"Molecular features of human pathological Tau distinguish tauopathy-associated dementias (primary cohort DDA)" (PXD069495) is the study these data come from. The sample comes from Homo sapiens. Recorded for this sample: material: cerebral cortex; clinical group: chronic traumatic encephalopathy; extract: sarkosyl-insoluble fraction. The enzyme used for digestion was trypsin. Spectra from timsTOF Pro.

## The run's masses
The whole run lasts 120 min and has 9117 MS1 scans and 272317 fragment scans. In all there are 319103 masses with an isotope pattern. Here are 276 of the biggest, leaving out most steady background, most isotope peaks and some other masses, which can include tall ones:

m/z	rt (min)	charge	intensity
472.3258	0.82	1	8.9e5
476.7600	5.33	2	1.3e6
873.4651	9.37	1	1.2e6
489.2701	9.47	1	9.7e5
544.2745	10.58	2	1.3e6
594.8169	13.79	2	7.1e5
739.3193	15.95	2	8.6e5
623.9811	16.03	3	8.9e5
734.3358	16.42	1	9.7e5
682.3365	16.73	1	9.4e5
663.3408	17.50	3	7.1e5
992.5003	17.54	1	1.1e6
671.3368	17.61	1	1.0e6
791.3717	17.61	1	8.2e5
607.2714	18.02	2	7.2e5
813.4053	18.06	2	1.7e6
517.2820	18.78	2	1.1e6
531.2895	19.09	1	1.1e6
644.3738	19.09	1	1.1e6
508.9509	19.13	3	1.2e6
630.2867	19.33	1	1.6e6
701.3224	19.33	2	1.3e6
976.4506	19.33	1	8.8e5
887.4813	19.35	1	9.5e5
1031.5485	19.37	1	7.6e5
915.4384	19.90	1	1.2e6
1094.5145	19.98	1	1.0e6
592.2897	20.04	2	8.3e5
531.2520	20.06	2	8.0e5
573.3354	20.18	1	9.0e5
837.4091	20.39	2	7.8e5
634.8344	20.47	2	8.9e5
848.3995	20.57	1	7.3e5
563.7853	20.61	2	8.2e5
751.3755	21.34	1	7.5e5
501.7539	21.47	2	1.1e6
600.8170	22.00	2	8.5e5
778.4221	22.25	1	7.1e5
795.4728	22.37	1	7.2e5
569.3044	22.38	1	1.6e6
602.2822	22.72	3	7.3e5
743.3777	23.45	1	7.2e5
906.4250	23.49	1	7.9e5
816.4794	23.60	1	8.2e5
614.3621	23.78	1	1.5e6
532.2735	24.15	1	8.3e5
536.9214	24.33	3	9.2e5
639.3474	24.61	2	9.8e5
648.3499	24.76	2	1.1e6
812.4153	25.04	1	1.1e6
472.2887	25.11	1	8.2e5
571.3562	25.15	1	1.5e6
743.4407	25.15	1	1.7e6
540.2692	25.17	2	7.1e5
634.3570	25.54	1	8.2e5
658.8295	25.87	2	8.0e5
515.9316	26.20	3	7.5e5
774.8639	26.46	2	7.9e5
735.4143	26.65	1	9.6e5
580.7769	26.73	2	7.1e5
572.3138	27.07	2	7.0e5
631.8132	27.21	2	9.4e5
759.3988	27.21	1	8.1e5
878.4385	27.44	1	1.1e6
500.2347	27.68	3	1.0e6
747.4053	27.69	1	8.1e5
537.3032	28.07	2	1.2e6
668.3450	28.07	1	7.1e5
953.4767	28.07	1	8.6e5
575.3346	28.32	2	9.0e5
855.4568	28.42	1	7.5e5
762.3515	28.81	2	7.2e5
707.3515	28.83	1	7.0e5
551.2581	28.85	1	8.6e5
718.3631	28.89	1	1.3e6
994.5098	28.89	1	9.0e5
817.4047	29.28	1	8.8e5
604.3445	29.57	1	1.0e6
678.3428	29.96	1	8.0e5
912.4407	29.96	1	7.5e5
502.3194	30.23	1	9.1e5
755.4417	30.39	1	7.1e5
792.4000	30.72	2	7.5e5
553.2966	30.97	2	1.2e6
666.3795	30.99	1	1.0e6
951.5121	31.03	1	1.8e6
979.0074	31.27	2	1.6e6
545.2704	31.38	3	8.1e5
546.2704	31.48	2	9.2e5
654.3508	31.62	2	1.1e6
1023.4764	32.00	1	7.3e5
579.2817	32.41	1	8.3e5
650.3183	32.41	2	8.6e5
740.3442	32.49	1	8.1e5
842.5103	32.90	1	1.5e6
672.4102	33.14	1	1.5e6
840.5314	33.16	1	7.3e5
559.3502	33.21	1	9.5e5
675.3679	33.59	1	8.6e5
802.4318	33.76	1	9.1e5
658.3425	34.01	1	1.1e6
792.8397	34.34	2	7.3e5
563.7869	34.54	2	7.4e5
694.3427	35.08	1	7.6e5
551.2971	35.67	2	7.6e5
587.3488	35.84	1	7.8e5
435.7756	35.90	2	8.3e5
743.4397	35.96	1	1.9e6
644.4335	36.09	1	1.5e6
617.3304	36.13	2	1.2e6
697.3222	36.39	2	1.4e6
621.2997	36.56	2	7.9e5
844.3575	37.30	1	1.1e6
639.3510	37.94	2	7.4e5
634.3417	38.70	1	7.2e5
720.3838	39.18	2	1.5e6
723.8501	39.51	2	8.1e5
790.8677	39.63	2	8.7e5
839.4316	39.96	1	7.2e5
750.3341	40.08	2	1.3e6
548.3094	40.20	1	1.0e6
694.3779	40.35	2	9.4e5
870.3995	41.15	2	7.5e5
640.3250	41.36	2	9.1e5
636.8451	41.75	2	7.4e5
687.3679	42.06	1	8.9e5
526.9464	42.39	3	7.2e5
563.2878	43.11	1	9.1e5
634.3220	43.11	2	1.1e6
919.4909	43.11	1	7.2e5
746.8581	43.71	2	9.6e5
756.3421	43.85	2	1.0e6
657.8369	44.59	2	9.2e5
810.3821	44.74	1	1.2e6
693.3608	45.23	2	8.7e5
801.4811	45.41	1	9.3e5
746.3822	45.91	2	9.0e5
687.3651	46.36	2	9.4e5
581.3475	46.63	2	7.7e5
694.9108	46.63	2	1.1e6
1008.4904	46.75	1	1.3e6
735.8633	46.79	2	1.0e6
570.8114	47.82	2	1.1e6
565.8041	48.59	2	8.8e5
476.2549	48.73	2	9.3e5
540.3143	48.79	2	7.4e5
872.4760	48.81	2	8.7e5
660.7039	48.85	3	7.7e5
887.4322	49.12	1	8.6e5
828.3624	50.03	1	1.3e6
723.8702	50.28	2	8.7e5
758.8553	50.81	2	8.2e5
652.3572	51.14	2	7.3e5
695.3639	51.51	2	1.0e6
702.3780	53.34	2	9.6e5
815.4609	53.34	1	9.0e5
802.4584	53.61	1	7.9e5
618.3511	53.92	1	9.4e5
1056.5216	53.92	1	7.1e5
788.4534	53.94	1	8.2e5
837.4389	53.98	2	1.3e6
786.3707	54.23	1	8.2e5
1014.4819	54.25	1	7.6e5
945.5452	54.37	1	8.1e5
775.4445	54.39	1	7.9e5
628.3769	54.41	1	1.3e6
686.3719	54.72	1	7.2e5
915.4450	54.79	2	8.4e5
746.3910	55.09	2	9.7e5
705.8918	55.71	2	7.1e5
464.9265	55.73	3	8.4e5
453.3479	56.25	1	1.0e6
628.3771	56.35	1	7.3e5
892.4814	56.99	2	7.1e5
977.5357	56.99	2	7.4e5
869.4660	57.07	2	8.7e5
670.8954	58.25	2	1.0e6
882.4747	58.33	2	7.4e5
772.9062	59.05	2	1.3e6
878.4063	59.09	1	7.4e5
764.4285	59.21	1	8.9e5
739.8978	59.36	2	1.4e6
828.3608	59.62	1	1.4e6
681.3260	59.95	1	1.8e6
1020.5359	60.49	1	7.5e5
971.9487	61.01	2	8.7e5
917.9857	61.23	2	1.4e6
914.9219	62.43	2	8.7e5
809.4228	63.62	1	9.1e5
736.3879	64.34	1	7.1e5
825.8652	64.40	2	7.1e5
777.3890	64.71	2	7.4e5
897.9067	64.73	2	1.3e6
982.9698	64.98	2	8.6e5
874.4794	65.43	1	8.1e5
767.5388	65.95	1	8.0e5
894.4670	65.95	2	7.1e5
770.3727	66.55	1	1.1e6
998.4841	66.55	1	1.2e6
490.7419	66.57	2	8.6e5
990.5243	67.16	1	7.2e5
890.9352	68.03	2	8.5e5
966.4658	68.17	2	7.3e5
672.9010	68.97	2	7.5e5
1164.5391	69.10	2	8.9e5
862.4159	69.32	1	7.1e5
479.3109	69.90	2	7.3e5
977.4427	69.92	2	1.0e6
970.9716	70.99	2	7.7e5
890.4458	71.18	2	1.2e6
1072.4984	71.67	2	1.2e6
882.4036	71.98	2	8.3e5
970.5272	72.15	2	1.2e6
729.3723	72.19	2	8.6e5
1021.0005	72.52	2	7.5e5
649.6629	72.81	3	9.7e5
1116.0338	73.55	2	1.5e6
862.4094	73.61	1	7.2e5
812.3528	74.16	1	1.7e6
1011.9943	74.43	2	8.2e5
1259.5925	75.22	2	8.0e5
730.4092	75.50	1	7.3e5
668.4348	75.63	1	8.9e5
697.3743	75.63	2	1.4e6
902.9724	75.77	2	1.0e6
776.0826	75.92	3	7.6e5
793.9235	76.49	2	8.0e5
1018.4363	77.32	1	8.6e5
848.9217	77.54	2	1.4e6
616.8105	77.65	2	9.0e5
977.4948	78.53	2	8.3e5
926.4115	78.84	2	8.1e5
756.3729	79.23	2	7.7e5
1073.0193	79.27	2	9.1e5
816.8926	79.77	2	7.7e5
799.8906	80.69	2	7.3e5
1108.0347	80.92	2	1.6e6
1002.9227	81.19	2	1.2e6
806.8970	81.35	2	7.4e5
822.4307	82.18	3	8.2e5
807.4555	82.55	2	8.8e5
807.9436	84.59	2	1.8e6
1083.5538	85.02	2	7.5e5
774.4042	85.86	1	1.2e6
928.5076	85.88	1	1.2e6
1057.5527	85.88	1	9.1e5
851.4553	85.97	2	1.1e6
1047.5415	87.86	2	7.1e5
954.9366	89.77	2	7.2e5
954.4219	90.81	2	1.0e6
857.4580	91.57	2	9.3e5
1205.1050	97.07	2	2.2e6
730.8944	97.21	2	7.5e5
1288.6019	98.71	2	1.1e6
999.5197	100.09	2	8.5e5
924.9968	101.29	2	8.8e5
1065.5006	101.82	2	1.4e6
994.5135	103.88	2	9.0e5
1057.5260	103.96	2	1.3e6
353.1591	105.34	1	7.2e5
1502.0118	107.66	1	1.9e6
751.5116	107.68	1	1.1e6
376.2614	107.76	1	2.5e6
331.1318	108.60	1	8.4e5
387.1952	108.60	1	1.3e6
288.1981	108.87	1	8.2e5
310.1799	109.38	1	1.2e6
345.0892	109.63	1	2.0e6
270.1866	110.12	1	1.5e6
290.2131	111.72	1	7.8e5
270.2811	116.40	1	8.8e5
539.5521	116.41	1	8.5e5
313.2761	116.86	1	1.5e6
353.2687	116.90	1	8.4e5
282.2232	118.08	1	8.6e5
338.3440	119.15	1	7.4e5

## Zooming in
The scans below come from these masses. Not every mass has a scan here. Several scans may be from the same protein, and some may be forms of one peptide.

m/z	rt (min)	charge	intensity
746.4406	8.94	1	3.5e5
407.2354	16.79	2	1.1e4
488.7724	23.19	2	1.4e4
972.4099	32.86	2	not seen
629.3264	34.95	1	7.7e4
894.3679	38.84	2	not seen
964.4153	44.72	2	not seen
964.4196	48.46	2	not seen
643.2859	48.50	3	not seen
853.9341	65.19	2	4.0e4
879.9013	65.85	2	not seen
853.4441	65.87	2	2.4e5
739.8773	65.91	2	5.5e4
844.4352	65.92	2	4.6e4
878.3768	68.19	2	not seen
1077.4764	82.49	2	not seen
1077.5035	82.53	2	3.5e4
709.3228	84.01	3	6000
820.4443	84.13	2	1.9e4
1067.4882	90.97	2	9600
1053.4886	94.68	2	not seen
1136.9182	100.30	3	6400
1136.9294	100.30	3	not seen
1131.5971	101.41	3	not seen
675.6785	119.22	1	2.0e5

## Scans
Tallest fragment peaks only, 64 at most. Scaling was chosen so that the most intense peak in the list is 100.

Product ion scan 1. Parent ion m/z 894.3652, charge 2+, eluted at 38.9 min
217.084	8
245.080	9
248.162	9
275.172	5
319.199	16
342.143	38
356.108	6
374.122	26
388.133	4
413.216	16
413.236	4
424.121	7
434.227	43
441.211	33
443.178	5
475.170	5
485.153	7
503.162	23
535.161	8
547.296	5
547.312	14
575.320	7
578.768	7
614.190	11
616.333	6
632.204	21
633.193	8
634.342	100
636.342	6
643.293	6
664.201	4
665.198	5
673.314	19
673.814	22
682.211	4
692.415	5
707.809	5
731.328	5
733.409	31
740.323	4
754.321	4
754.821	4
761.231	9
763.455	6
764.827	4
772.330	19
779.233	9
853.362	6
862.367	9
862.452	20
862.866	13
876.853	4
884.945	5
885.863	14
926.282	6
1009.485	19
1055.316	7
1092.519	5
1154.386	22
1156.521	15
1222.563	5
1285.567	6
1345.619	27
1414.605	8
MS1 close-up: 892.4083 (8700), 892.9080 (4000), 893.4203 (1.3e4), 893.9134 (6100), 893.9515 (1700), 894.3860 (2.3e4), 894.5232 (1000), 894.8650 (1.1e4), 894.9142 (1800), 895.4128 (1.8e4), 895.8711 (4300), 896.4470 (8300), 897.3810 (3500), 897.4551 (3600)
Sequences that fit:
- DEEEEM[+15.9949]M[+15.9949]EVSLDATK, very strong
Interpreted peaks:
a2 217.084
b2 245.080
y2 248.162
y3 319.199
b3-H2O 356.108
b3 374.122
int. EEE 388.133
int. EM[+15.9949]M[+15.9949] 424.121
y4 434.227
a4 475.170
b4-H2O 485.153
b4 503.162
y5 547.312
y10++ 578.768
b5-H2O 614.190
y6-H2O 616.333
b5 632.204
y6 634.342
y11++ 643.293
y12++ 707.809
y7 733.409
b6-H2O 761.231
y13++ 772.330
b6 779.233
precursor-CH4SO++ 862.367
y8 862.452
precursor-CH4SO++ M+1 862.866
precursor-NH3++ 885.863
b7 926.282
y9 1009.485
b8 1055.316
y10-CH4SO 1092.519
b9 1154.386
y10 1156.521
y11 1285.567
y12 1414.605

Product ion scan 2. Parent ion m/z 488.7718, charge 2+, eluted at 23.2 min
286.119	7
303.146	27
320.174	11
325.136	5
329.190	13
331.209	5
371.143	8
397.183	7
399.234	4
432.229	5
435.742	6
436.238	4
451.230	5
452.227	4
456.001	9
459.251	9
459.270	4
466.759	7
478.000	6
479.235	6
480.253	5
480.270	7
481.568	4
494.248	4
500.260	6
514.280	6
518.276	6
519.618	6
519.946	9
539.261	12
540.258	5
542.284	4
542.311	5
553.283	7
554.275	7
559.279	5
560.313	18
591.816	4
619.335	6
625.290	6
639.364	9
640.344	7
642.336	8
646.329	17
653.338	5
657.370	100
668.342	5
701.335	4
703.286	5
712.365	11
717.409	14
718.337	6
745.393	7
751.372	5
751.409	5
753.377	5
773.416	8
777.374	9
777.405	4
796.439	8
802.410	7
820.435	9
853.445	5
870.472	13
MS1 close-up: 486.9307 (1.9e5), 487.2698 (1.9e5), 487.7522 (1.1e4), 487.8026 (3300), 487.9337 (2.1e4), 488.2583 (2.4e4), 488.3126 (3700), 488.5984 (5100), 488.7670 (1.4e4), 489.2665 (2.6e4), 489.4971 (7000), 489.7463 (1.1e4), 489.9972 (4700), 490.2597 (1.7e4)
Sequences that fit:
- YRPTQVGR, very strong
Interpreted peaks:
b2-NH3 303.146
b2 320.174
y6++ 329.190
y3 331.209
y4 459.270
precursor-NH3++ 480.253
b4-H2O 500.260
b4 518.276
y5-H2O 542.311
y5 560.313
y6-H2O 639.364
y6-NH3 640.344
b5 646.329
y6 657.370
a6 717.409
b6 745.393
y7-NH3 796.439
b7 802.410

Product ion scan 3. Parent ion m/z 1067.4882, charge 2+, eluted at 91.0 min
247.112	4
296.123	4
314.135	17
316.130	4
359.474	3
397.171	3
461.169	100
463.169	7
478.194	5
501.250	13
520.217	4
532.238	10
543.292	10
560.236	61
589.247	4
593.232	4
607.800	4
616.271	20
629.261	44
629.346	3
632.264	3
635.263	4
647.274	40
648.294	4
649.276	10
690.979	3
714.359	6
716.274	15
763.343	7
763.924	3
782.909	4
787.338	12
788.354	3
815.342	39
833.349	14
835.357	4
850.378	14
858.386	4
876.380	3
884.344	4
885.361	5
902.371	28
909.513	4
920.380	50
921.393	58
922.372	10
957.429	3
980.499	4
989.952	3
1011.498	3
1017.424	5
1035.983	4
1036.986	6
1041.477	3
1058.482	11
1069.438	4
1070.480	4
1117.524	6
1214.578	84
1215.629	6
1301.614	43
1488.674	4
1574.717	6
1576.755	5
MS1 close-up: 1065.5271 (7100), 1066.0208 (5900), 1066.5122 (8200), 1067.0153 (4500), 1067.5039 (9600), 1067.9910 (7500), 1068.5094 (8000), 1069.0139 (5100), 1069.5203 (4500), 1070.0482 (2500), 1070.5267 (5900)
Sequences that fit:
- [+27.9949]-DSVMVSWSPPVASFDYYR, strong
Interpreted peaks:
b4 461.169
y3 501.250
b5 560.236
y10++ 607.800
y4 616.271
b6-H2O 629.261
b6 647.274
y5 763.343
b7-H2O 815.342
b7 833.349
y6 850.378
b8-H2O 902.371
b8 920.380
y7 921.393
b9 1017.424
precursor-H2O++ 1058.482
y9 1117.524
y10 1214.578
y11 1301.614
y13 1574.717

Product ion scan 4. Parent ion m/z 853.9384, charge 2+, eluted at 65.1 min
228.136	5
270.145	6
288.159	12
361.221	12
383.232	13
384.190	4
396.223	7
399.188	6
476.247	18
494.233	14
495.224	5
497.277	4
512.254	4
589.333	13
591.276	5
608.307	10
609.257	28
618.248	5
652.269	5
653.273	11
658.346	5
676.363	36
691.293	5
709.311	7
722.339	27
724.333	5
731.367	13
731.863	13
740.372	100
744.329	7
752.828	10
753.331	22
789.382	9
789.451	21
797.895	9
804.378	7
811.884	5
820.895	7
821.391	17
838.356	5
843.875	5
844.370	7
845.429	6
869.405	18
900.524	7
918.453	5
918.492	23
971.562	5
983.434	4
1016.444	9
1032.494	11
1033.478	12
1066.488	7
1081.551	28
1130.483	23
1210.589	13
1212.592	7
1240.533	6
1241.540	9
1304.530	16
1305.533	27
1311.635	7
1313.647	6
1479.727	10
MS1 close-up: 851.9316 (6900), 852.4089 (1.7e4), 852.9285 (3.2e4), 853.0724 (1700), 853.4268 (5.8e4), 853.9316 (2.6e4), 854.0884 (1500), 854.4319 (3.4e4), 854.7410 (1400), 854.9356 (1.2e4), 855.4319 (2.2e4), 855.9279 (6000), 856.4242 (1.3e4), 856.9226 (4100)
Sequences that fit:
- LNPATEYEISLN[+0.9840]SVR, very strong
Interpreted peaks:
b2 228.136
int. PAT 270.145
y3 361.221
int. NPAT 384.190
b4 396.223
int. PATE 399.188
y4 476.247
b5 497.277
y5 589.333
b6-H2O 608.307
y6-H2O 658.346
y6 676.363
int. PATEYE 691.293
y13-H2O++ 731.367
y13-NH3++ 731.863
y13++ 740.372
b7 789.382
y7 789.451
precursor-NH3++ 845.429
y8 918.492
y9 1081.551
y10 1210.589
y11 1311.635
y13 1479.727

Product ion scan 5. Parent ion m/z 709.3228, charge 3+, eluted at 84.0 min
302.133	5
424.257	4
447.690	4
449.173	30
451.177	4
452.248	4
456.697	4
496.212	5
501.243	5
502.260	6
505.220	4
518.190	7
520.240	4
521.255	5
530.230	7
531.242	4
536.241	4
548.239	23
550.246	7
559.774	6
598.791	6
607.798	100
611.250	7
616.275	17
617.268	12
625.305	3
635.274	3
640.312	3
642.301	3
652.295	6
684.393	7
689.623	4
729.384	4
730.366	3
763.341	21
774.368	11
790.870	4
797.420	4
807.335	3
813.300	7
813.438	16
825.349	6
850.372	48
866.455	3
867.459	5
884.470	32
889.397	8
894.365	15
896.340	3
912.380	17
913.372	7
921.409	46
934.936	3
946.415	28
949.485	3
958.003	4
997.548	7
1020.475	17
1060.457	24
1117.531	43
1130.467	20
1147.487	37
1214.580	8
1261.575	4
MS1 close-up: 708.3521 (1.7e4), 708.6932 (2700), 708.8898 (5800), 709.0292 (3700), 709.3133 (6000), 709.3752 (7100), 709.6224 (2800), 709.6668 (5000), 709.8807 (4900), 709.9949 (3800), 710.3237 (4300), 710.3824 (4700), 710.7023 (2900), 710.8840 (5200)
Against scan 3, the neutral mass is about 8.02 Da lighter. The peaks in common include scan 3's y3, y4, y5, y6, y7, y9, y10 and y10++. Moved by the same mass: scan 3's b7 to 825.349, b8 to 912.380.
Sequences that fit:
- DSVM[+15.9949]VSW[+3.9949]SPPVASFDYYR, strong
Interpreted peaks:
b3 302.133
b4 449.173
int. PPVAS 452.248
y3 501.243
a5 520.240
b5-H2O 530.230
b5 548.239
y10-H2O++ 598.791
y10++ 607.798
y4 616.275
b6-H2O 617.268
b6 635.274
y11-H2O++ 642.301
y5 763.341
b7-H2O 807.335
b7 825.349
y6 850.372
b8-H2O 894.365
b8 912.380
y7 921.409
y8 1020.475
y9 1117.531
y10 1214.580

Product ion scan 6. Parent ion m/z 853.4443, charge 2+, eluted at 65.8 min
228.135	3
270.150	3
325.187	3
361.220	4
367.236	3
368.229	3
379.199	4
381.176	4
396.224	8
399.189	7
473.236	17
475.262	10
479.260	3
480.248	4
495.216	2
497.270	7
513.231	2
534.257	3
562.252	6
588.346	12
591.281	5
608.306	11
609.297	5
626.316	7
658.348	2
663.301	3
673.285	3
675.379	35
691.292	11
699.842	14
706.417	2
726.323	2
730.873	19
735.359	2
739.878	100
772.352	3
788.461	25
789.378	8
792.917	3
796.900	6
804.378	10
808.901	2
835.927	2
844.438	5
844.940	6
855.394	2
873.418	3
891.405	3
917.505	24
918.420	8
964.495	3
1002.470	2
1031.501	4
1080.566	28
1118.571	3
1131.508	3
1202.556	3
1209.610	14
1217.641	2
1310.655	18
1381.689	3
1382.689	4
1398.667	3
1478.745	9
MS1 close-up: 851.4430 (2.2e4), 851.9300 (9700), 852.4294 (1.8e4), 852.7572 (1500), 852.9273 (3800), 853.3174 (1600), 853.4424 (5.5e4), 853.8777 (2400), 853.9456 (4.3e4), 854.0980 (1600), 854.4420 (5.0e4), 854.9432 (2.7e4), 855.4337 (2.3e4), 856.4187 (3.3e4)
Against scan 4, this peptide measures about 0.99 Da lighter. Recurring here: scan 4's b2, b4, b5, b7 and y3. Moved by the same mass: scan 4's y4 to 475.262, y5 to 588.346, y6 to 675.379, y7 to 788.461, y8 to 917.505.
Sequences that fit:
- LNPATEYEISLNSVR, very strong
Interpreted peaks:
b2 228.135
b3 325.187
y3 361.220
a4 368.229
b4-NH3 379.199
b4 396.224
int. PATE 399.189
y4 475.262
b5-H2O 479.260
b5-NH3 480.248
b5 497.270
int. PATEY 562.252
y5 588.346
b6-H2O 608.306
b6 626.316
y6-NH3 658.348
y6 675.379
int. PATEYE 691.292
y13-H2O++ 730.873
y13++ 739.878
b7-NH3 772.352
y7 788.461
b7 789.378
y14++ 796.900
precursor-H2O++ 844.438
precursor-H2O++ M+1 844.940
y8 917.505
b8 918.420
b9 1031.501
y9 1080.566
y10 1209.610
y11 1310.655
y12 1381.689
y12 M+1 1382.689
y13 1478.745

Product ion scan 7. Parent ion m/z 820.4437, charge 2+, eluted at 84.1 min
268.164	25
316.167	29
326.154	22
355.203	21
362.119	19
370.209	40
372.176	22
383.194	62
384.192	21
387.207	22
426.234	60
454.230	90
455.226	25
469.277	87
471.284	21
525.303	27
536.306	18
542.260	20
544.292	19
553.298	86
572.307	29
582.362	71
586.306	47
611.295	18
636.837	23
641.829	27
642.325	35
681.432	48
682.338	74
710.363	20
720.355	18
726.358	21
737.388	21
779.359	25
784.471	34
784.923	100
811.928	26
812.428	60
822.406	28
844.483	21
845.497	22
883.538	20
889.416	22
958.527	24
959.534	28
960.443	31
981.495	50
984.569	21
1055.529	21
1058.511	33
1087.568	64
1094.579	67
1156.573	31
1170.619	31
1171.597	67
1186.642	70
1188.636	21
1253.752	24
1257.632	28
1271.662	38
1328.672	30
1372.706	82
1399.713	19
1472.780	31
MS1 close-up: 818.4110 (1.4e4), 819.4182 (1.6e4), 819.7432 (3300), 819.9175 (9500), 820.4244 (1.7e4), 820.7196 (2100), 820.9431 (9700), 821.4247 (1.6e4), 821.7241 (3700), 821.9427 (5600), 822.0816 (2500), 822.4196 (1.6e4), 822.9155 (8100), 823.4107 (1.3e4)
Sequences that fit:
- APVGEVENYVIVLTH, very strong
Interpreted peaks:
b3 268.164
y3 370.209
int. PVGE 383.194
a5 426.234
b5 454.230
y4 469.277
a6 525.303
y9++ 544.292
b6 553.298
y5 582.362
y6 681.432
b7 682.338
b8-NH3 779.359
y14++ 784.923
precursor-NH3++ 811.928
y7 844.483
y8 958.527
y8 M+1 959.534
b10 1058.511
y9 1087.568
b11 1171.597
y10 1186.642
y12 1372.706

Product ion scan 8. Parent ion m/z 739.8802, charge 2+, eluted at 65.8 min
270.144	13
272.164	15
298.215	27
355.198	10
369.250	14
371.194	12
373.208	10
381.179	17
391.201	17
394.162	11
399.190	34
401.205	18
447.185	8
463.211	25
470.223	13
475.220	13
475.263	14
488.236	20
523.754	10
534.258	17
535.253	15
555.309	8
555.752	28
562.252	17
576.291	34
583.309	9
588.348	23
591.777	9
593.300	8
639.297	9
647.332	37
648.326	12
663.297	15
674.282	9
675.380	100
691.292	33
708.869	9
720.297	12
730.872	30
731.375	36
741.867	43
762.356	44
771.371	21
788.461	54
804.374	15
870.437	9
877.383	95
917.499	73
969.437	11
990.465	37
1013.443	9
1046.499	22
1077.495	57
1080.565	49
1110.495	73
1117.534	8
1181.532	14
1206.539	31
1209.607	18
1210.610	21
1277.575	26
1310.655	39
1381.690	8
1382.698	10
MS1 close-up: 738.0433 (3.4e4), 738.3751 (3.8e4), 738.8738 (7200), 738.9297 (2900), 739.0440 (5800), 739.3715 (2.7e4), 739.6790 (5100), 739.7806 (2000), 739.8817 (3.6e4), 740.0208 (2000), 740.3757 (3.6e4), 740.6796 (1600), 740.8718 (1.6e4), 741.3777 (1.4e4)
Relative to scan 6, the neutral mass is about 227.13 Da lighter. The peaks in common include that scan's y5, y6, y7, y8, y9, y10, y11 and y12. Shifted by that mass: scan 6's b5 to 270.144 (b3 here), b6 to 399.190 (b4 here), b7 to 562.252 (b5 here), b8 to 691.292 (b6 here), b9 to 804.374 (b7 here).
Sequences that fit:
- PATEYEISLNSVR, very strong
Interpreted peaks:
b3 270.144
a4 371.194
b4-H2O 381.179
int. TEY 394.162
b4 399.190
y4 475.263
a5 534.258
b5 562.252
y5 588.348
a6 663.297
y6 675.380
b6 691.292
precursor-H2O++ 730.872
precursor-H2O++ M+1 731.375
y7 788.461
b7 804.374
y8 917.499
y9 1080.565
y10 1209.607
y10 M+1 1210.610
y11 1310.655
y12 1381.690
y12 M+1 1382.698

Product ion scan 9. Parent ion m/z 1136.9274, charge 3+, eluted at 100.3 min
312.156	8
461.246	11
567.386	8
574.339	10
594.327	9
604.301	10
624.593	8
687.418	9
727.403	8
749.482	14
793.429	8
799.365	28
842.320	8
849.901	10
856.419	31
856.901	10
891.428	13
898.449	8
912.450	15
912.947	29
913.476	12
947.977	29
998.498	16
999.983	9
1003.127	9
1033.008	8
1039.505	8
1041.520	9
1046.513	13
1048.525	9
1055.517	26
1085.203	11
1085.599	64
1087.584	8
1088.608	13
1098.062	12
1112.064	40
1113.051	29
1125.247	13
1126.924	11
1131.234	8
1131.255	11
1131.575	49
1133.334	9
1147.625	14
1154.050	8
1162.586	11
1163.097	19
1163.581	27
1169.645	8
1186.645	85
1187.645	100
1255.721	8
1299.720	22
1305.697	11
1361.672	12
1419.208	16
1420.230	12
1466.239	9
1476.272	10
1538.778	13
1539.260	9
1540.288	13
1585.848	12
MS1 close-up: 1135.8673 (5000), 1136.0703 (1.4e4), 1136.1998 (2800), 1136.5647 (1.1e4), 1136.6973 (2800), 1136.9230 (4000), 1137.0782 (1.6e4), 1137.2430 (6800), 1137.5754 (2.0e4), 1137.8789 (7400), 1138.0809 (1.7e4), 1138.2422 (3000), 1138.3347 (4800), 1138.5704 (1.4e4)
Sequences that fit:
- IC[+71.0371]TLVHTAM[+15.9949]DNPVDLIATNITPTEALLQWK, strong
Interpreted peaks:
int. PVD 312.156
y3 461.246
y4 574.339
y5 687.418
y14++ 793.429
b14++ 799.365
b16++ 912.450
b16++ M+1 912.947
b17++ 947.977
b18++ 998.498
b9-H2O 1039.505
b19-H2O++ 1046.513
b19++ 1055.517
y9 1085.599
b20++ 1112.064
precursor-NH3+++ 1131.255
b21-NH3++ 1154.050
b21++ 1162.586
b21++ M+1 1163.097
y10 1186.645
y10 M+1 1187.645
y11 1299.720
b25++ 1361.672
b27-NH3++ 1466.239
b28++ 1538.778
y14 1585.848

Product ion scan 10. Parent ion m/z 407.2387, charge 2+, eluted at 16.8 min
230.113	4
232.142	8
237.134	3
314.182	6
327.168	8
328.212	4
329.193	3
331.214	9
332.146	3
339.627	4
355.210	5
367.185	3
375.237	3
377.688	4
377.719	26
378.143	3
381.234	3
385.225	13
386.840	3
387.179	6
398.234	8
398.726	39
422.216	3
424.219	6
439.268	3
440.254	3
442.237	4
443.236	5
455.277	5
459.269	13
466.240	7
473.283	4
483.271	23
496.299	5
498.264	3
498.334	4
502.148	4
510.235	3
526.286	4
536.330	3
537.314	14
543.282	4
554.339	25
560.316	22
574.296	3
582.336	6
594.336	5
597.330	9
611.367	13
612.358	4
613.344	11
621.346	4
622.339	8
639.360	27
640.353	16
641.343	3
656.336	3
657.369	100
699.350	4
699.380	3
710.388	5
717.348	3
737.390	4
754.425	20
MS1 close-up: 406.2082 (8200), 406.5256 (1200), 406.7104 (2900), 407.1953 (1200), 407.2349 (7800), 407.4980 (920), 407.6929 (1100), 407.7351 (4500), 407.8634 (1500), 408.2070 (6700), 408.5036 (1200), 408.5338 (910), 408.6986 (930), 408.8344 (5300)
Relative to scan 2, this peptide measures about 163.07 Da lighter. Recurring here: scan 2's y3, y4, y5, y6 and y6++. Shifted by that mass: scan 2's b4 to 355.210 (b3 here), b5 to 483.271 (b4 here), b6 to 582.336 (b5 here), b7 to 639.360 (b6 here).
Sequences that fit:
- RPTQVGR, very strong
Interpreted peaks:
int. TQ 230.113
y2 232.142
b2-NH3 237.134
y3-NH3 314.182
int. PTQ 327.168
y6++ 329.193
y3 331.214
b3 355.210
precursor-H2O++ 398.234
precursor-NH3++ 398.726
y4-NH3 442.237
a4 455.277
y4 459.269
b4-NH3 466.240
b4 483.271
y5-NH3 543.282
a5 554.339
y5 560.316
b5 582.336
a6 611.367
b6-H2O 621.346
b6-NH3 622.339
b6 639.360
y6-NH3 640.353
y6 657.369

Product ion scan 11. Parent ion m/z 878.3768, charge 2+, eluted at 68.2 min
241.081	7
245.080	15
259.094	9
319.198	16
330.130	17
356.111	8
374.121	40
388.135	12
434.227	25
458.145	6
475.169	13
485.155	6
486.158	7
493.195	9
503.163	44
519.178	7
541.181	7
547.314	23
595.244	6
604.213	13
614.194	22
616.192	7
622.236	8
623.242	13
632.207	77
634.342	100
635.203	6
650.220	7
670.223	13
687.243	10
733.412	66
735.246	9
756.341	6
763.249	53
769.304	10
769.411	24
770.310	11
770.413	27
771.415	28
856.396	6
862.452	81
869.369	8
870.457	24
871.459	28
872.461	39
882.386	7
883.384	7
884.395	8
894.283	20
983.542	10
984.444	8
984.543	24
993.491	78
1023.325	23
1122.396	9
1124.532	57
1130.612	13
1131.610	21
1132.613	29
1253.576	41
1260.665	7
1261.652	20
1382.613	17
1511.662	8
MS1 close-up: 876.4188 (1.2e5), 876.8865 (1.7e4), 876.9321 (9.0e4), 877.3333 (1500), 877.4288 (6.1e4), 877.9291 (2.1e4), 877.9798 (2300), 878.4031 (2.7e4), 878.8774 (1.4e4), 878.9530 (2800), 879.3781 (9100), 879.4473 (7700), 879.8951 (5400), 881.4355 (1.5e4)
Compared with scan 1, the neutral mass is about 31.98 Da lighter. The peaks in common include that scan's b4, b5, y3, y4, y5, y6, y7 and y8. Shifted by that mass: scan 1's b8 to 1023.325, b9 to 1122.396, y10 to 1124.532, y11 to 1253.576, y12 to 1382.613.
Sequences that fit:
- DEEEEMMEVSLDATK, very strong
Interpreted peaks:
int. EE-H2O 241.081
b2 245.080
int. EE 259.094
y3 319.198
b3-H2O 356.111
b3 374.121
int. EEE 388.135
y4 434.227
a4 475.169
b4-H2O 485.155
b4 503.163
int. EEEM 519.178
y5 547.314
a5 604.213
b5-H2O 614.194
b5 632.207
y6 634.342
y7 733.412
y13++ 756.341
b6 763.249
y8 862.452
precursor-H2O++ 869.369
b7 894.283
y9 993.491
b8 1023.325
b9 1122.396
y10 1124.532
y11 1253.576
y12 1382.613
y13 1511.662

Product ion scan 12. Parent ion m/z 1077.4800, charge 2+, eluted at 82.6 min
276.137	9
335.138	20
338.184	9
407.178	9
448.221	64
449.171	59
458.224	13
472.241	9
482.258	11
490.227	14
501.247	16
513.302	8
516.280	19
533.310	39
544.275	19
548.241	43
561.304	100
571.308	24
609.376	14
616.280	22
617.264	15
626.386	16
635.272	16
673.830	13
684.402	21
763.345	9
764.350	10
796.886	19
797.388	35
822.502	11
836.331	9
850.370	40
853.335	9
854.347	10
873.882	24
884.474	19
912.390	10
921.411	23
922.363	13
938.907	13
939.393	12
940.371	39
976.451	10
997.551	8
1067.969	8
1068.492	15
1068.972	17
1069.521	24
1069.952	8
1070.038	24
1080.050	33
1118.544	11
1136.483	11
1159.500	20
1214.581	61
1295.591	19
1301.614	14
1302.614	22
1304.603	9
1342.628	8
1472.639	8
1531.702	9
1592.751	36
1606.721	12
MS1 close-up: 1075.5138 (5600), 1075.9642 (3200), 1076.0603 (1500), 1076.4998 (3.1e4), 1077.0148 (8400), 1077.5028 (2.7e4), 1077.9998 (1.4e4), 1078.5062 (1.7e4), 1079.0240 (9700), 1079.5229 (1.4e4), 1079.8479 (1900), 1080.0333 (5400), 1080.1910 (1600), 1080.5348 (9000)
Against scan 5, this peptide measures about 28.00 Da heavier. Shared peaks include that scan's b5, b6, y3, y4, y5, y6, y7 and y10. Shifted by that mass: scan 5's b7 to 853.335, b8 to 940.371.
Sequences that fit:
- DSVM[+15.9949]VSW[+31.9898]SPPVASFDYYR, strong
Interpreted peaks:
y2 338.184
b4 449.171
y3 501.247
b5 548.241
y4 616.280
b6-H2O 617.264
b6 635.272
y5 763.345
y6 850.370
b7 853.335
y7 921.411
b8-H2O 922.363
b8 940.371
y16++ 976.451
precursor-H2O++ 1068.492
precursor-NH3++ 1068.972
y10 1214.581
y11 1301.614
y11 M+1 1302.614
b12 1304.603
y13 1606.721

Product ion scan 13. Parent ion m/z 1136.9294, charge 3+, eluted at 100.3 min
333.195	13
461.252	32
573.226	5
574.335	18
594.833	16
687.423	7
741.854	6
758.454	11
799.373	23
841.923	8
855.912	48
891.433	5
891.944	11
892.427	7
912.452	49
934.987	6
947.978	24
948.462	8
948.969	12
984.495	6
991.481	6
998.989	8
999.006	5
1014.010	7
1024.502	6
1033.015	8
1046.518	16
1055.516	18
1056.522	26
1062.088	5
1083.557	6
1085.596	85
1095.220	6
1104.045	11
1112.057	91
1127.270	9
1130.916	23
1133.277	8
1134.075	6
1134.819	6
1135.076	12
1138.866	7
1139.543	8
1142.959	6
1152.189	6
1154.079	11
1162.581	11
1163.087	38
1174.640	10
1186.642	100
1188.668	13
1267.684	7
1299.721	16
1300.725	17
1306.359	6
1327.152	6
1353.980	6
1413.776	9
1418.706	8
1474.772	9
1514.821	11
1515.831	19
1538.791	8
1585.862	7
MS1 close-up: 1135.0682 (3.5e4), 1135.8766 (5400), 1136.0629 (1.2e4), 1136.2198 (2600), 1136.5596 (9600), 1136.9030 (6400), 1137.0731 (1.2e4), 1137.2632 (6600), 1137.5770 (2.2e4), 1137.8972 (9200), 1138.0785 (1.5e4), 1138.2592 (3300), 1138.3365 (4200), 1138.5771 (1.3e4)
Same precursor as scan 9 and at about the same time. Shared peaks include scan 9's b28++, y3, y4, y5, y9, y10, y11 and y14.
Sequences that fit:
- IC[+71.0371]TLVHTAM[+15.9949]DNPVDLIATNITPTEALLQWK, very strong
Interpreted peaks:
y2 333.195
y3 461.252
y4 574.335
y5 687.423
b13++ 741.854
y6 758.454
b14++ 799.373
b15++ 855.912
b16++ 912.452
b17++ 947.978
b19-H2O++ 1046.518
b19++ 1055.516
y19++ 1062.088
y9 1085.596
b20++ 1112.057
precursor-H2O+++ 1130.916
b21-NH3++ 1154.079
b21++ 1162.581
y10 1186.642
y11 1299.721
y11 M+1 1300.725
y12 1413.776
b13-CH4SO 1418.706
b27++ 1474.772
y13 1514.821
y13 M+1 1515.831
b28++ 1538.791
y14 1585.862

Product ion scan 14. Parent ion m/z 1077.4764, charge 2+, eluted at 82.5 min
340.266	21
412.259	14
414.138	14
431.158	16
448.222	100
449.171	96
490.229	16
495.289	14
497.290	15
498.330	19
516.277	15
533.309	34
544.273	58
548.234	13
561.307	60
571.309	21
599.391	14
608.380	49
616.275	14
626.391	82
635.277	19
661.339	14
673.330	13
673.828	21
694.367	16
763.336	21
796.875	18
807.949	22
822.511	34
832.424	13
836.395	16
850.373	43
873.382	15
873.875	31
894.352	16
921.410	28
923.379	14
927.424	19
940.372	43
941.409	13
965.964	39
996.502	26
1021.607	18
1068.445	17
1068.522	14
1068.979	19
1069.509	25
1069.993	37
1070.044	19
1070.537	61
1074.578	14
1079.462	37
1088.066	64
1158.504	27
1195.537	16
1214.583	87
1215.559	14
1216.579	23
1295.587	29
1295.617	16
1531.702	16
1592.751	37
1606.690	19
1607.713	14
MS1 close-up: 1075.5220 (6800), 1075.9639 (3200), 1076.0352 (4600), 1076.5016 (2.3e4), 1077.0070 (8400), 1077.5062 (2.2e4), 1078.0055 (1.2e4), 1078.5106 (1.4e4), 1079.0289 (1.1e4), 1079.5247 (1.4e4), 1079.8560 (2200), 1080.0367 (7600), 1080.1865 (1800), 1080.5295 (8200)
Sequences that fit:
- DSVM[+15.9949]VSW[+31.9898]SPPVASFDYYR, weak
Interpreted peaks:
b4-H2O 431.158
b4 449.171
b5 548.234
y4 616.275
b6 635.277
y5 763.336
y6 850.373
y7 921.410
b8 940.372
precursor-NH3++ 1068.979
y10 1214.583
y13 1606.690

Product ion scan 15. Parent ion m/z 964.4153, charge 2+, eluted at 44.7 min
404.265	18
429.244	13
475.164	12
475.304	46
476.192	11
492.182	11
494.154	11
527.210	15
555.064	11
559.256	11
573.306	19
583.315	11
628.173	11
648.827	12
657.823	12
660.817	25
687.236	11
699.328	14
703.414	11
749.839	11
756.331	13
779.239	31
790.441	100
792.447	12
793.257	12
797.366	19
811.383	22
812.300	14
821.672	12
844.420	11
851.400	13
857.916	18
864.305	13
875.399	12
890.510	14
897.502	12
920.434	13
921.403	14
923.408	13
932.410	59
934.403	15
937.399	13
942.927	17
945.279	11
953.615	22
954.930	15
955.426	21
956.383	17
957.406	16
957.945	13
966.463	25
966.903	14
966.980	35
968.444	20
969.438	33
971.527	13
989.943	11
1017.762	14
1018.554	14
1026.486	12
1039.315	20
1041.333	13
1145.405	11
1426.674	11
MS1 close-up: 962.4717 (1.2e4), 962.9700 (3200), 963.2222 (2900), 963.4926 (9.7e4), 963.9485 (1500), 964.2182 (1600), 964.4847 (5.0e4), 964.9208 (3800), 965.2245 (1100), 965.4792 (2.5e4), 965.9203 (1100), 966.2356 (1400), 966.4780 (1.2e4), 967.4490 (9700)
Sequences that fit:
- DEEEEM[+15.9949]MEVSLDATKR, strong
- DEEEEMM[+15.9949]EVSLDATKR, very weak
Interpreted peaks (best match):
y3 404.265
y4 475.304
y5-NH3 573.306
y11++ 648.827
y6 703.414
b6 779.239
y7 790.441
precursor-H2O++ 955.426
y9 1018.554
b8 1039.315

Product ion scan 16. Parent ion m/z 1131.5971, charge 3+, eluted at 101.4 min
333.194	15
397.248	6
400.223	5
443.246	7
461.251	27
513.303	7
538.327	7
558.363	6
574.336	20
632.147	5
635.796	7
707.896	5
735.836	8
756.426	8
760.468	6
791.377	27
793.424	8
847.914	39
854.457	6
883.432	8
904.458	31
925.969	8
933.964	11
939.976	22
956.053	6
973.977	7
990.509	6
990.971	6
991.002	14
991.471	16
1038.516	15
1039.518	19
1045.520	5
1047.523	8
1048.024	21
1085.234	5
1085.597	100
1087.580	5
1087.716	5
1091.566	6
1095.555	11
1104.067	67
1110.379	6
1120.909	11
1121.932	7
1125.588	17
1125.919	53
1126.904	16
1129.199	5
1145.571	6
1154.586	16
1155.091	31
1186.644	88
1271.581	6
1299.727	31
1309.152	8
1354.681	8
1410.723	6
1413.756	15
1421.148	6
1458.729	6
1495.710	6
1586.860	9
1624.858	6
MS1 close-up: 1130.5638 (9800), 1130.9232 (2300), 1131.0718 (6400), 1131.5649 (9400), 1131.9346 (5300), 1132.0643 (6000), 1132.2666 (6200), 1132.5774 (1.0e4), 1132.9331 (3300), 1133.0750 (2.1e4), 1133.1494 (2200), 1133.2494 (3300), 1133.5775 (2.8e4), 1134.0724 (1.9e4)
Relative to scan 9, the neutral mass is about 15.99 Da lighter. The peaks in common include scan 9's y3, y4, y9, y10, y11 and y14++. Moved by the same mass, divided by the ion's charge: scan 9's b14++ to 791.377, b16++ to 904.458, b17++ to 939.976, b18++ to 990.509, b19++ to 1047.523.
Sequences that fit:
- IC[+71.0371]TLVHTAMDNPVDLIATNITPTEALLQWK, strong
Interpreted peaks:
y2 333.194
y3 461.251
int. PVDLI 538.327
y4 574.336
b11++ 635.796
b14++ 791.377
y14++ 793.424
b15++ 847.914
b16++ 904.458
b17++ 939.976
b18++ 990.509
b19-H2O++ 1038.516
b19++ 1047.523
y9 1085.597
b20-NH3++ 1095.555
b20++ 1104.067
precursor-H2O+++ 1125.588
precursor-NH3+++ 1125.919
b21-H2O++ 1145.571
b21++ 1154.586
b21++ M+1 1155.091
y10 1186.644
y11 1299.727
b24-H2O++ 1309.152
y12 1413.756

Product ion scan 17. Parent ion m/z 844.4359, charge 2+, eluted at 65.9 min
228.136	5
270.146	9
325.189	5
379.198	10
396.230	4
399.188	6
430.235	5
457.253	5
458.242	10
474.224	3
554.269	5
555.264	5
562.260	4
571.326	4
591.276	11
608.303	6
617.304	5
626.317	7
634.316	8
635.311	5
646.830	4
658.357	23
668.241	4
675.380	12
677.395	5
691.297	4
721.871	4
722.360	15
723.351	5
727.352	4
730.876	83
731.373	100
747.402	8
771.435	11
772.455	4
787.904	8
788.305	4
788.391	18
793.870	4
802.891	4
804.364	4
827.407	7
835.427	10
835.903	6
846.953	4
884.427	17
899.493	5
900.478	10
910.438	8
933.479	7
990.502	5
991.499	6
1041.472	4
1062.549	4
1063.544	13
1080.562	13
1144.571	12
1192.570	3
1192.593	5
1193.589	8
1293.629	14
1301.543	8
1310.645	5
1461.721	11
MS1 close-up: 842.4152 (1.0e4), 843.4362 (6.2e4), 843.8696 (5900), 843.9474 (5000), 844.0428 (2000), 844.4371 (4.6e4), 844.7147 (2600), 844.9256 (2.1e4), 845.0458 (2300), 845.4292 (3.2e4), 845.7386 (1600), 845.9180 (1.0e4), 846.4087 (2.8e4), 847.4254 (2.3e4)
Compared with scan 6, the neutral mass is about 18.02 Da lighter. The peaks in common include that scan's b2, b3, b4, y6 and y9. Moved by the same mass, divided by the ion's charge: scan 6's b6 to 608.303, y13++ to 730.876, y14++ to 787.904.
Sequences that fit:
- LNPAT[-18.0106]EYEISLNSVR, moderate
- LNPATE[-18.0106]YEISLNSVR, very weak
Interpreted peaks (best match):
b2 228.136
b3 325.189
b4-NH3 379.198
b4 396.230
y4-H2O 457.253
y4-NH3 458.242
y5-NH3 571.326
b6-NH3 591.276
b6 608.303
y11++ 646.830
y6-NH3 658.357
y6 675.380
y13-H2O++ 721.871
y13-NH3++ 722.360
y13++ 730.876
y13++ M+1 731.373
y7-NH3 771.435
y14++ 787.904
precursor-H2O++ 835.427
y8-H2O 899.493
y8-NH3 900.478
y9-H2O 1062.549
y9-NH3 1063.544
y9 1080.562
y10-NH3 1192.593
b12-NH3 1310.645

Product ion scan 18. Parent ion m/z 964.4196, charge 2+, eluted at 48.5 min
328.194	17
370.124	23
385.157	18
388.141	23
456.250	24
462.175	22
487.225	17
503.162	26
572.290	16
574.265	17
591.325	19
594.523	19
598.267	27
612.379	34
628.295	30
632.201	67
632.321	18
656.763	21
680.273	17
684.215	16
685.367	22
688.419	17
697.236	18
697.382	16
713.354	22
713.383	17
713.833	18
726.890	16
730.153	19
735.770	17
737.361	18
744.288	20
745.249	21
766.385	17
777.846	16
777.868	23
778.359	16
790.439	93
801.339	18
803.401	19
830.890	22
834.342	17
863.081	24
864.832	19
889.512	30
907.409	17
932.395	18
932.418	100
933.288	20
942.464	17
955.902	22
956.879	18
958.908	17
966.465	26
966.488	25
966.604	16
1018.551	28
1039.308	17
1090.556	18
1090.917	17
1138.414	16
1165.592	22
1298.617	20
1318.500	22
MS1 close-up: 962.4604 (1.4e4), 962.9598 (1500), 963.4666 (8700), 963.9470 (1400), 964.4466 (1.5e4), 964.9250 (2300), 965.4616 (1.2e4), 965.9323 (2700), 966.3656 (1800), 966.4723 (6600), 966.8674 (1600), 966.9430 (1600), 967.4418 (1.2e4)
Same precursor as scan 15, but 4 min later. A modification may sit on another residue here, which would move the fragments between the two sites. Recurring here: that scan's b8, y7 and y9.
Sequences that fit:
- DEEEEMM[+15.9949]EVSLDATKR, strong
Interpreted peaks:
b4 503.162
b5 632.201
b6-H2O 745.249
y13++ 777.868
y7 790.439
y8 889.512
precursor-CH4SO++ 932.418
precursor-NH3++ 955.902
y9 1018.551
b8 1039.308
b9 1138.414
y10 1165.592

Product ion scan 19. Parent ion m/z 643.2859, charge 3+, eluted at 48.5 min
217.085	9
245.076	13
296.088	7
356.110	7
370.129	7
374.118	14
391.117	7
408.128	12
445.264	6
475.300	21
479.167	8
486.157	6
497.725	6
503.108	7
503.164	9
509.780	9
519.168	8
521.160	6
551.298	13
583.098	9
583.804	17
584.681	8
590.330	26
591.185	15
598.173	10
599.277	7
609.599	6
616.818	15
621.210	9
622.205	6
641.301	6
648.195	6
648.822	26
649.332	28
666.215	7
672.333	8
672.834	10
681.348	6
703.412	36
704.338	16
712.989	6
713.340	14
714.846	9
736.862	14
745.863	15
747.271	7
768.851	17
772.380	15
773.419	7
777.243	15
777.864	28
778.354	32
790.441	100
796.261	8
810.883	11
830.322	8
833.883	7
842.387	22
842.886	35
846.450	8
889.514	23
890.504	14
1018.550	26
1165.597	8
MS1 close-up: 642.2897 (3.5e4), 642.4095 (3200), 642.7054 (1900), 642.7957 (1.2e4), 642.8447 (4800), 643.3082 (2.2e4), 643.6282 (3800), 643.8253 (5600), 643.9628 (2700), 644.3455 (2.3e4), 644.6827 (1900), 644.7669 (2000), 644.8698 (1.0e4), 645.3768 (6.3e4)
The same neutral mass as scan 18, at another charge and at about the same time. Shared peaks include scan 18's b4, y7, y8, y9, y10 and y13++.
Sequences that fit:
- DEEEEMM[+15.9949]EVSLDATKR, moderate
- DEEEEM[+15.9949]MEVSLDATKR, very weak
Interpreted peaks (best match):
a2 217.085
b2 245.076
b3-H2O 356.110
b3 374.118
int. EMM[+15.9949] 408.128
y8++ 445.264
y4 475.300
b4 503.164
y9++ 509.780
y5 590.330
y11-CH4SO++ 616.818
y11++ 648.822
y6 703.412
y12-H2O++ 704.338
y12++ 713.340
y13-CH4SO++ 745.863
y13-H2O++ 768.851
y7-NH3 773.419
y13++ 777.864
y7 790.441
y14-NH3++ 833.883
y14++ 842.387
y14++ M+1 842.886
y8 889.514
y9 1018.550
y10 1165.597

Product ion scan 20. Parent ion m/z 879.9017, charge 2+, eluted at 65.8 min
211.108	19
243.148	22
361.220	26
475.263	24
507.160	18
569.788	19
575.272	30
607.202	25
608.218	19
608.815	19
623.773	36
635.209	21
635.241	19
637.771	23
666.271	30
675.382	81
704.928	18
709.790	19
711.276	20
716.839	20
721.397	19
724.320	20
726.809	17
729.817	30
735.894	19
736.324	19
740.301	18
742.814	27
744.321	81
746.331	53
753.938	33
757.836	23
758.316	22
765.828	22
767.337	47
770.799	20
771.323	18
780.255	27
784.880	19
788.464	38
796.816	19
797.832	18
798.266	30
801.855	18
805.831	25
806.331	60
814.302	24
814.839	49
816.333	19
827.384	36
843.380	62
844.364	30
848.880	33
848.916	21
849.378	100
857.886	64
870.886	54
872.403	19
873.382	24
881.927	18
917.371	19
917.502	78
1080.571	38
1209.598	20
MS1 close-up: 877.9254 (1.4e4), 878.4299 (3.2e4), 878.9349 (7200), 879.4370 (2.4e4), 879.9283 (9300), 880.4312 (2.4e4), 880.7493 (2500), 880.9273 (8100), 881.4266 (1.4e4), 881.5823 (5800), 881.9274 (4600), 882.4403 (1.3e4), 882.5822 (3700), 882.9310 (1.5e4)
Sequences that fit:
- LNPATEYEISLNSVR with an iron(III) ion in place of three protons (+52.911 Da) (unlocalised), weak
Interpreted peaks:
b2-NH3 211.108
y3 361.220
y4 475.263
y6 675.382
y7 788.464
y14-NH3++ 814.839
precursor-H2O++ 870.886
y8 917.502
y9 1080.571

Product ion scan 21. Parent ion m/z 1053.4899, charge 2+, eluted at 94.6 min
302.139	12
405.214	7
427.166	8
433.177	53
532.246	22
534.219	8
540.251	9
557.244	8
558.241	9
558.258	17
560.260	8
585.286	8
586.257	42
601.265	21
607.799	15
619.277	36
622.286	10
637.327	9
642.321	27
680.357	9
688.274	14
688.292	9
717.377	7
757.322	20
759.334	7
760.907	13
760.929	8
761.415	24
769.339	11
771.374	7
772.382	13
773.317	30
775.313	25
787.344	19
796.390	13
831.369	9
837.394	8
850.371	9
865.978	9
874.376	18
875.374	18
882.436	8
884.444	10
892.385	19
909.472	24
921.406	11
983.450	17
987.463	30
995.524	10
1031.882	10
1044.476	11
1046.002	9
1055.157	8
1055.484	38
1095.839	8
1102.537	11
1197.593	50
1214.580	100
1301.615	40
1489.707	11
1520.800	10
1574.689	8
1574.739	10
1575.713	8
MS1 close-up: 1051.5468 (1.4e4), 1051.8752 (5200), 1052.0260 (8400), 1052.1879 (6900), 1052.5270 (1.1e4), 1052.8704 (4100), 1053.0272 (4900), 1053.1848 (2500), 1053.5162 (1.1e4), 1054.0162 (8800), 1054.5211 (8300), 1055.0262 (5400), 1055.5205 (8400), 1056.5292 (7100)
Compared with scan 3, this peptide measures about 28.00 Da lighter. Recurring here: that scan's y6, y7, y10, y10++, y11 and y13. Shifted by that mass: scan 3's b4 to 433.177, b5 to 532.246, b6 to 619.277, b8 to 892.385.
Sequences that fit:
- DSVMVSWSPPVASFDYYR, strong
Interpreted peaks:
b3 302.139
int. VASF 405.214
b4 433.177
b5 532.246
b6-H2O 601.265
y10++ 607.799
b6 619.277
b7-H2O 787.344
y14++ 837.394
y6 850.371
b8-H2O 874.376
b8-H2O M+1 875.374
b8 892.385
y7 921.406
y17-NH3++ 987.463
precursor-H2O++ 1044.476
y10 1214.580
y11 1301.615
y13 1574.739

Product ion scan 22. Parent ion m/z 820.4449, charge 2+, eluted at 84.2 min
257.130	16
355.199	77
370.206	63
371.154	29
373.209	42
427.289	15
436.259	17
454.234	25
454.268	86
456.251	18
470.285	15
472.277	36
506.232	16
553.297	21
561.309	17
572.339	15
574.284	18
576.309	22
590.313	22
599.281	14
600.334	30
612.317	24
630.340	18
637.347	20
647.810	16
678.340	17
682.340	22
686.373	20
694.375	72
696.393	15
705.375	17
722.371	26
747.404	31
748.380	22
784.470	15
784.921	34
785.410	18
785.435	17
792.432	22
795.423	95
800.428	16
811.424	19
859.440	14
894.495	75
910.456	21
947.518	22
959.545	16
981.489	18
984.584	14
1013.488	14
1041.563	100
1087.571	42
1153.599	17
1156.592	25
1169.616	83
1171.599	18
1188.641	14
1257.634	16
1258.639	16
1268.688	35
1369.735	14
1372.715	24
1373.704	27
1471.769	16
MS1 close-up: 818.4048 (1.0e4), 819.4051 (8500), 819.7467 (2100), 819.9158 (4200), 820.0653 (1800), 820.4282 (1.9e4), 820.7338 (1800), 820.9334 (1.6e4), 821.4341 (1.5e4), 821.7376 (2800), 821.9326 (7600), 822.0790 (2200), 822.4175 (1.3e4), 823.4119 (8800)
The same precursor as scan 7 and at about the same time. The peaks in common include that scan's b5, b6, b7, b11, y3, y9, y12 and y14++.
Sequences that fit:
- APVGEVENYVIVLTH, very strong
Interpreted peaks:
y3 370.206
int. IVLT 427.289
b5 454.234
b6 553.297
y12-NH3++ 678.340
b7 682.340
y14++ 784.921
precursor-H2O++ 811.424
y9 1087.571
b11-H2O 1153.599
y10-NH3 1169.616
b11 1171.599
y12 1372.715
y13 1471.769

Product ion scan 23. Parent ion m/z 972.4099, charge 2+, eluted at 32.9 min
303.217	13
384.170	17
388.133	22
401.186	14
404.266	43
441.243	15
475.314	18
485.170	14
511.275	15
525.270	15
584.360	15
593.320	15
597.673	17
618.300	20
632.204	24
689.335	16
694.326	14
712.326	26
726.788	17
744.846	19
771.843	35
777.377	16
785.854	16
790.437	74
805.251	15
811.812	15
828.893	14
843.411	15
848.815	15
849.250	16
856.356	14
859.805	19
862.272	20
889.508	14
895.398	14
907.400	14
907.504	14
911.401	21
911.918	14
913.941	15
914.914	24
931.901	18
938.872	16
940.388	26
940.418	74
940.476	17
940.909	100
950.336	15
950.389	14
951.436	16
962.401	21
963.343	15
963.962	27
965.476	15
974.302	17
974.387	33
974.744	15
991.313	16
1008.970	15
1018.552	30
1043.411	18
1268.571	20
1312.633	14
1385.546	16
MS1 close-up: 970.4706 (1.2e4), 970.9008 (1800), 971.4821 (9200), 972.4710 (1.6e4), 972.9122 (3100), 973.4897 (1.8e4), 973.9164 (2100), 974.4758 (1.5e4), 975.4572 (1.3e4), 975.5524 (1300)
Relative to scan 18, the neutral mass is about 15.98 Da heavier. Shared peaks include that scan's b5, y7, y8 and y9. Moved by the same mass, divided by the ion's charge: scan 18's y13++ to 785.854.
Sequences that fit:
- DEEEEM[+15.9949]M[+15.9949]EVSLDATKR, very strong
Interpreted peaks:
y2 303.217
int. EEE 388.133
y3 404.266
b5 632.204
y12-H2O++ 712.326
y13++ 785.854
y7 790.437
b7-CH4SO 862.272
y8 889.508
y15++ 914.914
precursor-CH4SO++ 940.418
b8-CH4SO 991.313
y9 1018.552
y11 1312.633

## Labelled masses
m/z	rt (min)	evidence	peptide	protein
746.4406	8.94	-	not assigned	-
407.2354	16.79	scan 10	RPTQVGR	TNR
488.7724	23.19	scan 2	YRPTQVGR	TNR
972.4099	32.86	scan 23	DEEEEM[+15.9949]M[+15.9949]EVSLDATKR	TNR
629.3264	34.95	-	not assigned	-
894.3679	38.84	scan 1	DEEEEM[+15.9949]M[+15.9949]EVSLDATK	TNR
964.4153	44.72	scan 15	DEEEEM[+15.9949]MEVSLDATKR (site uncertain)	TNR
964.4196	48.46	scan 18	DEEEEMM[+15.9949]EVSLDATKR	TNR
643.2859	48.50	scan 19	DEEEEMM[+15.9949]EVSLDATKR (site uncertain)	TNR
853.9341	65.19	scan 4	LNPATEYEISLN[+0.9840]SVR	TNR
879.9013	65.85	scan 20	LNPATEYEISLNSVR, carrying an iron(III) ion in place of three protons (+52.911 Da) at an undetermined site (only a guess)	TNR, if the peptide is right
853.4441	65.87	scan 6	LNPATEYEISLNSVR	TNR
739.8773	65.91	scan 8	PATEYEISLNSVR	TNR
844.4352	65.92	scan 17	LNPAT[-18.0106]EYEISLNSVR (site uncertain)	TNR
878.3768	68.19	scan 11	DEEEEMMEVSLDATK	TNR
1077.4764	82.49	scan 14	DSVM[+15.9949]VSW[+31.9898]SPPVASFDYYR (only a guess)	TNR, if the peptide is right
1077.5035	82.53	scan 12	DSVM[+15.9949]VSW[+31.9898]SPPVASFDYYR	TNR
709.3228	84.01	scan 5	DSVM[+15.9949]VSW[+3.9949]SPPVASFDYYR	TNR
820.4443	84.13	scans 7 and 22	APVGEVENYVIVLTH	TNR
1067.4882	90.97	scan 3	[+27.9949]-DSVMVSWSPPVASFDYYR	TNR
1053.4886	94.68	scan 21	DSVMVSWSPPVASFDYYR	TNR
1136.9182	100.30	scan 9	IC[+71.0371]TLVHTAM[+15.9949]DNPVDLIATNITPTEALLQWK	TNR
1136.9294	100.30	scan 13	IC[+71.0371]TLVHTAM[+15.9949]DNPVDLIATNITPTEALLQWK	TNR
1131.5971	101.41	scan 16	IC[+71.0371]TLVHTAMDNPVDLIATNITPTEALLQWK	TNR
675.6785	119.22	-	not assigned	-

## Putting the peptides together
- Scans 1, 2, 3, 4, 5, 6, 7, 8, 9, 10, 11, 12, 13, 15, 16, 17, 18, 19, 21, 22 and 23: 9 peptides of Tenascin-R (TNR, Q92752). These scans cover residues 812-827, 878-895, 898-905, 923-937 and 945-989 of its 1358 residues. Scans 14 and 20 may belong here too.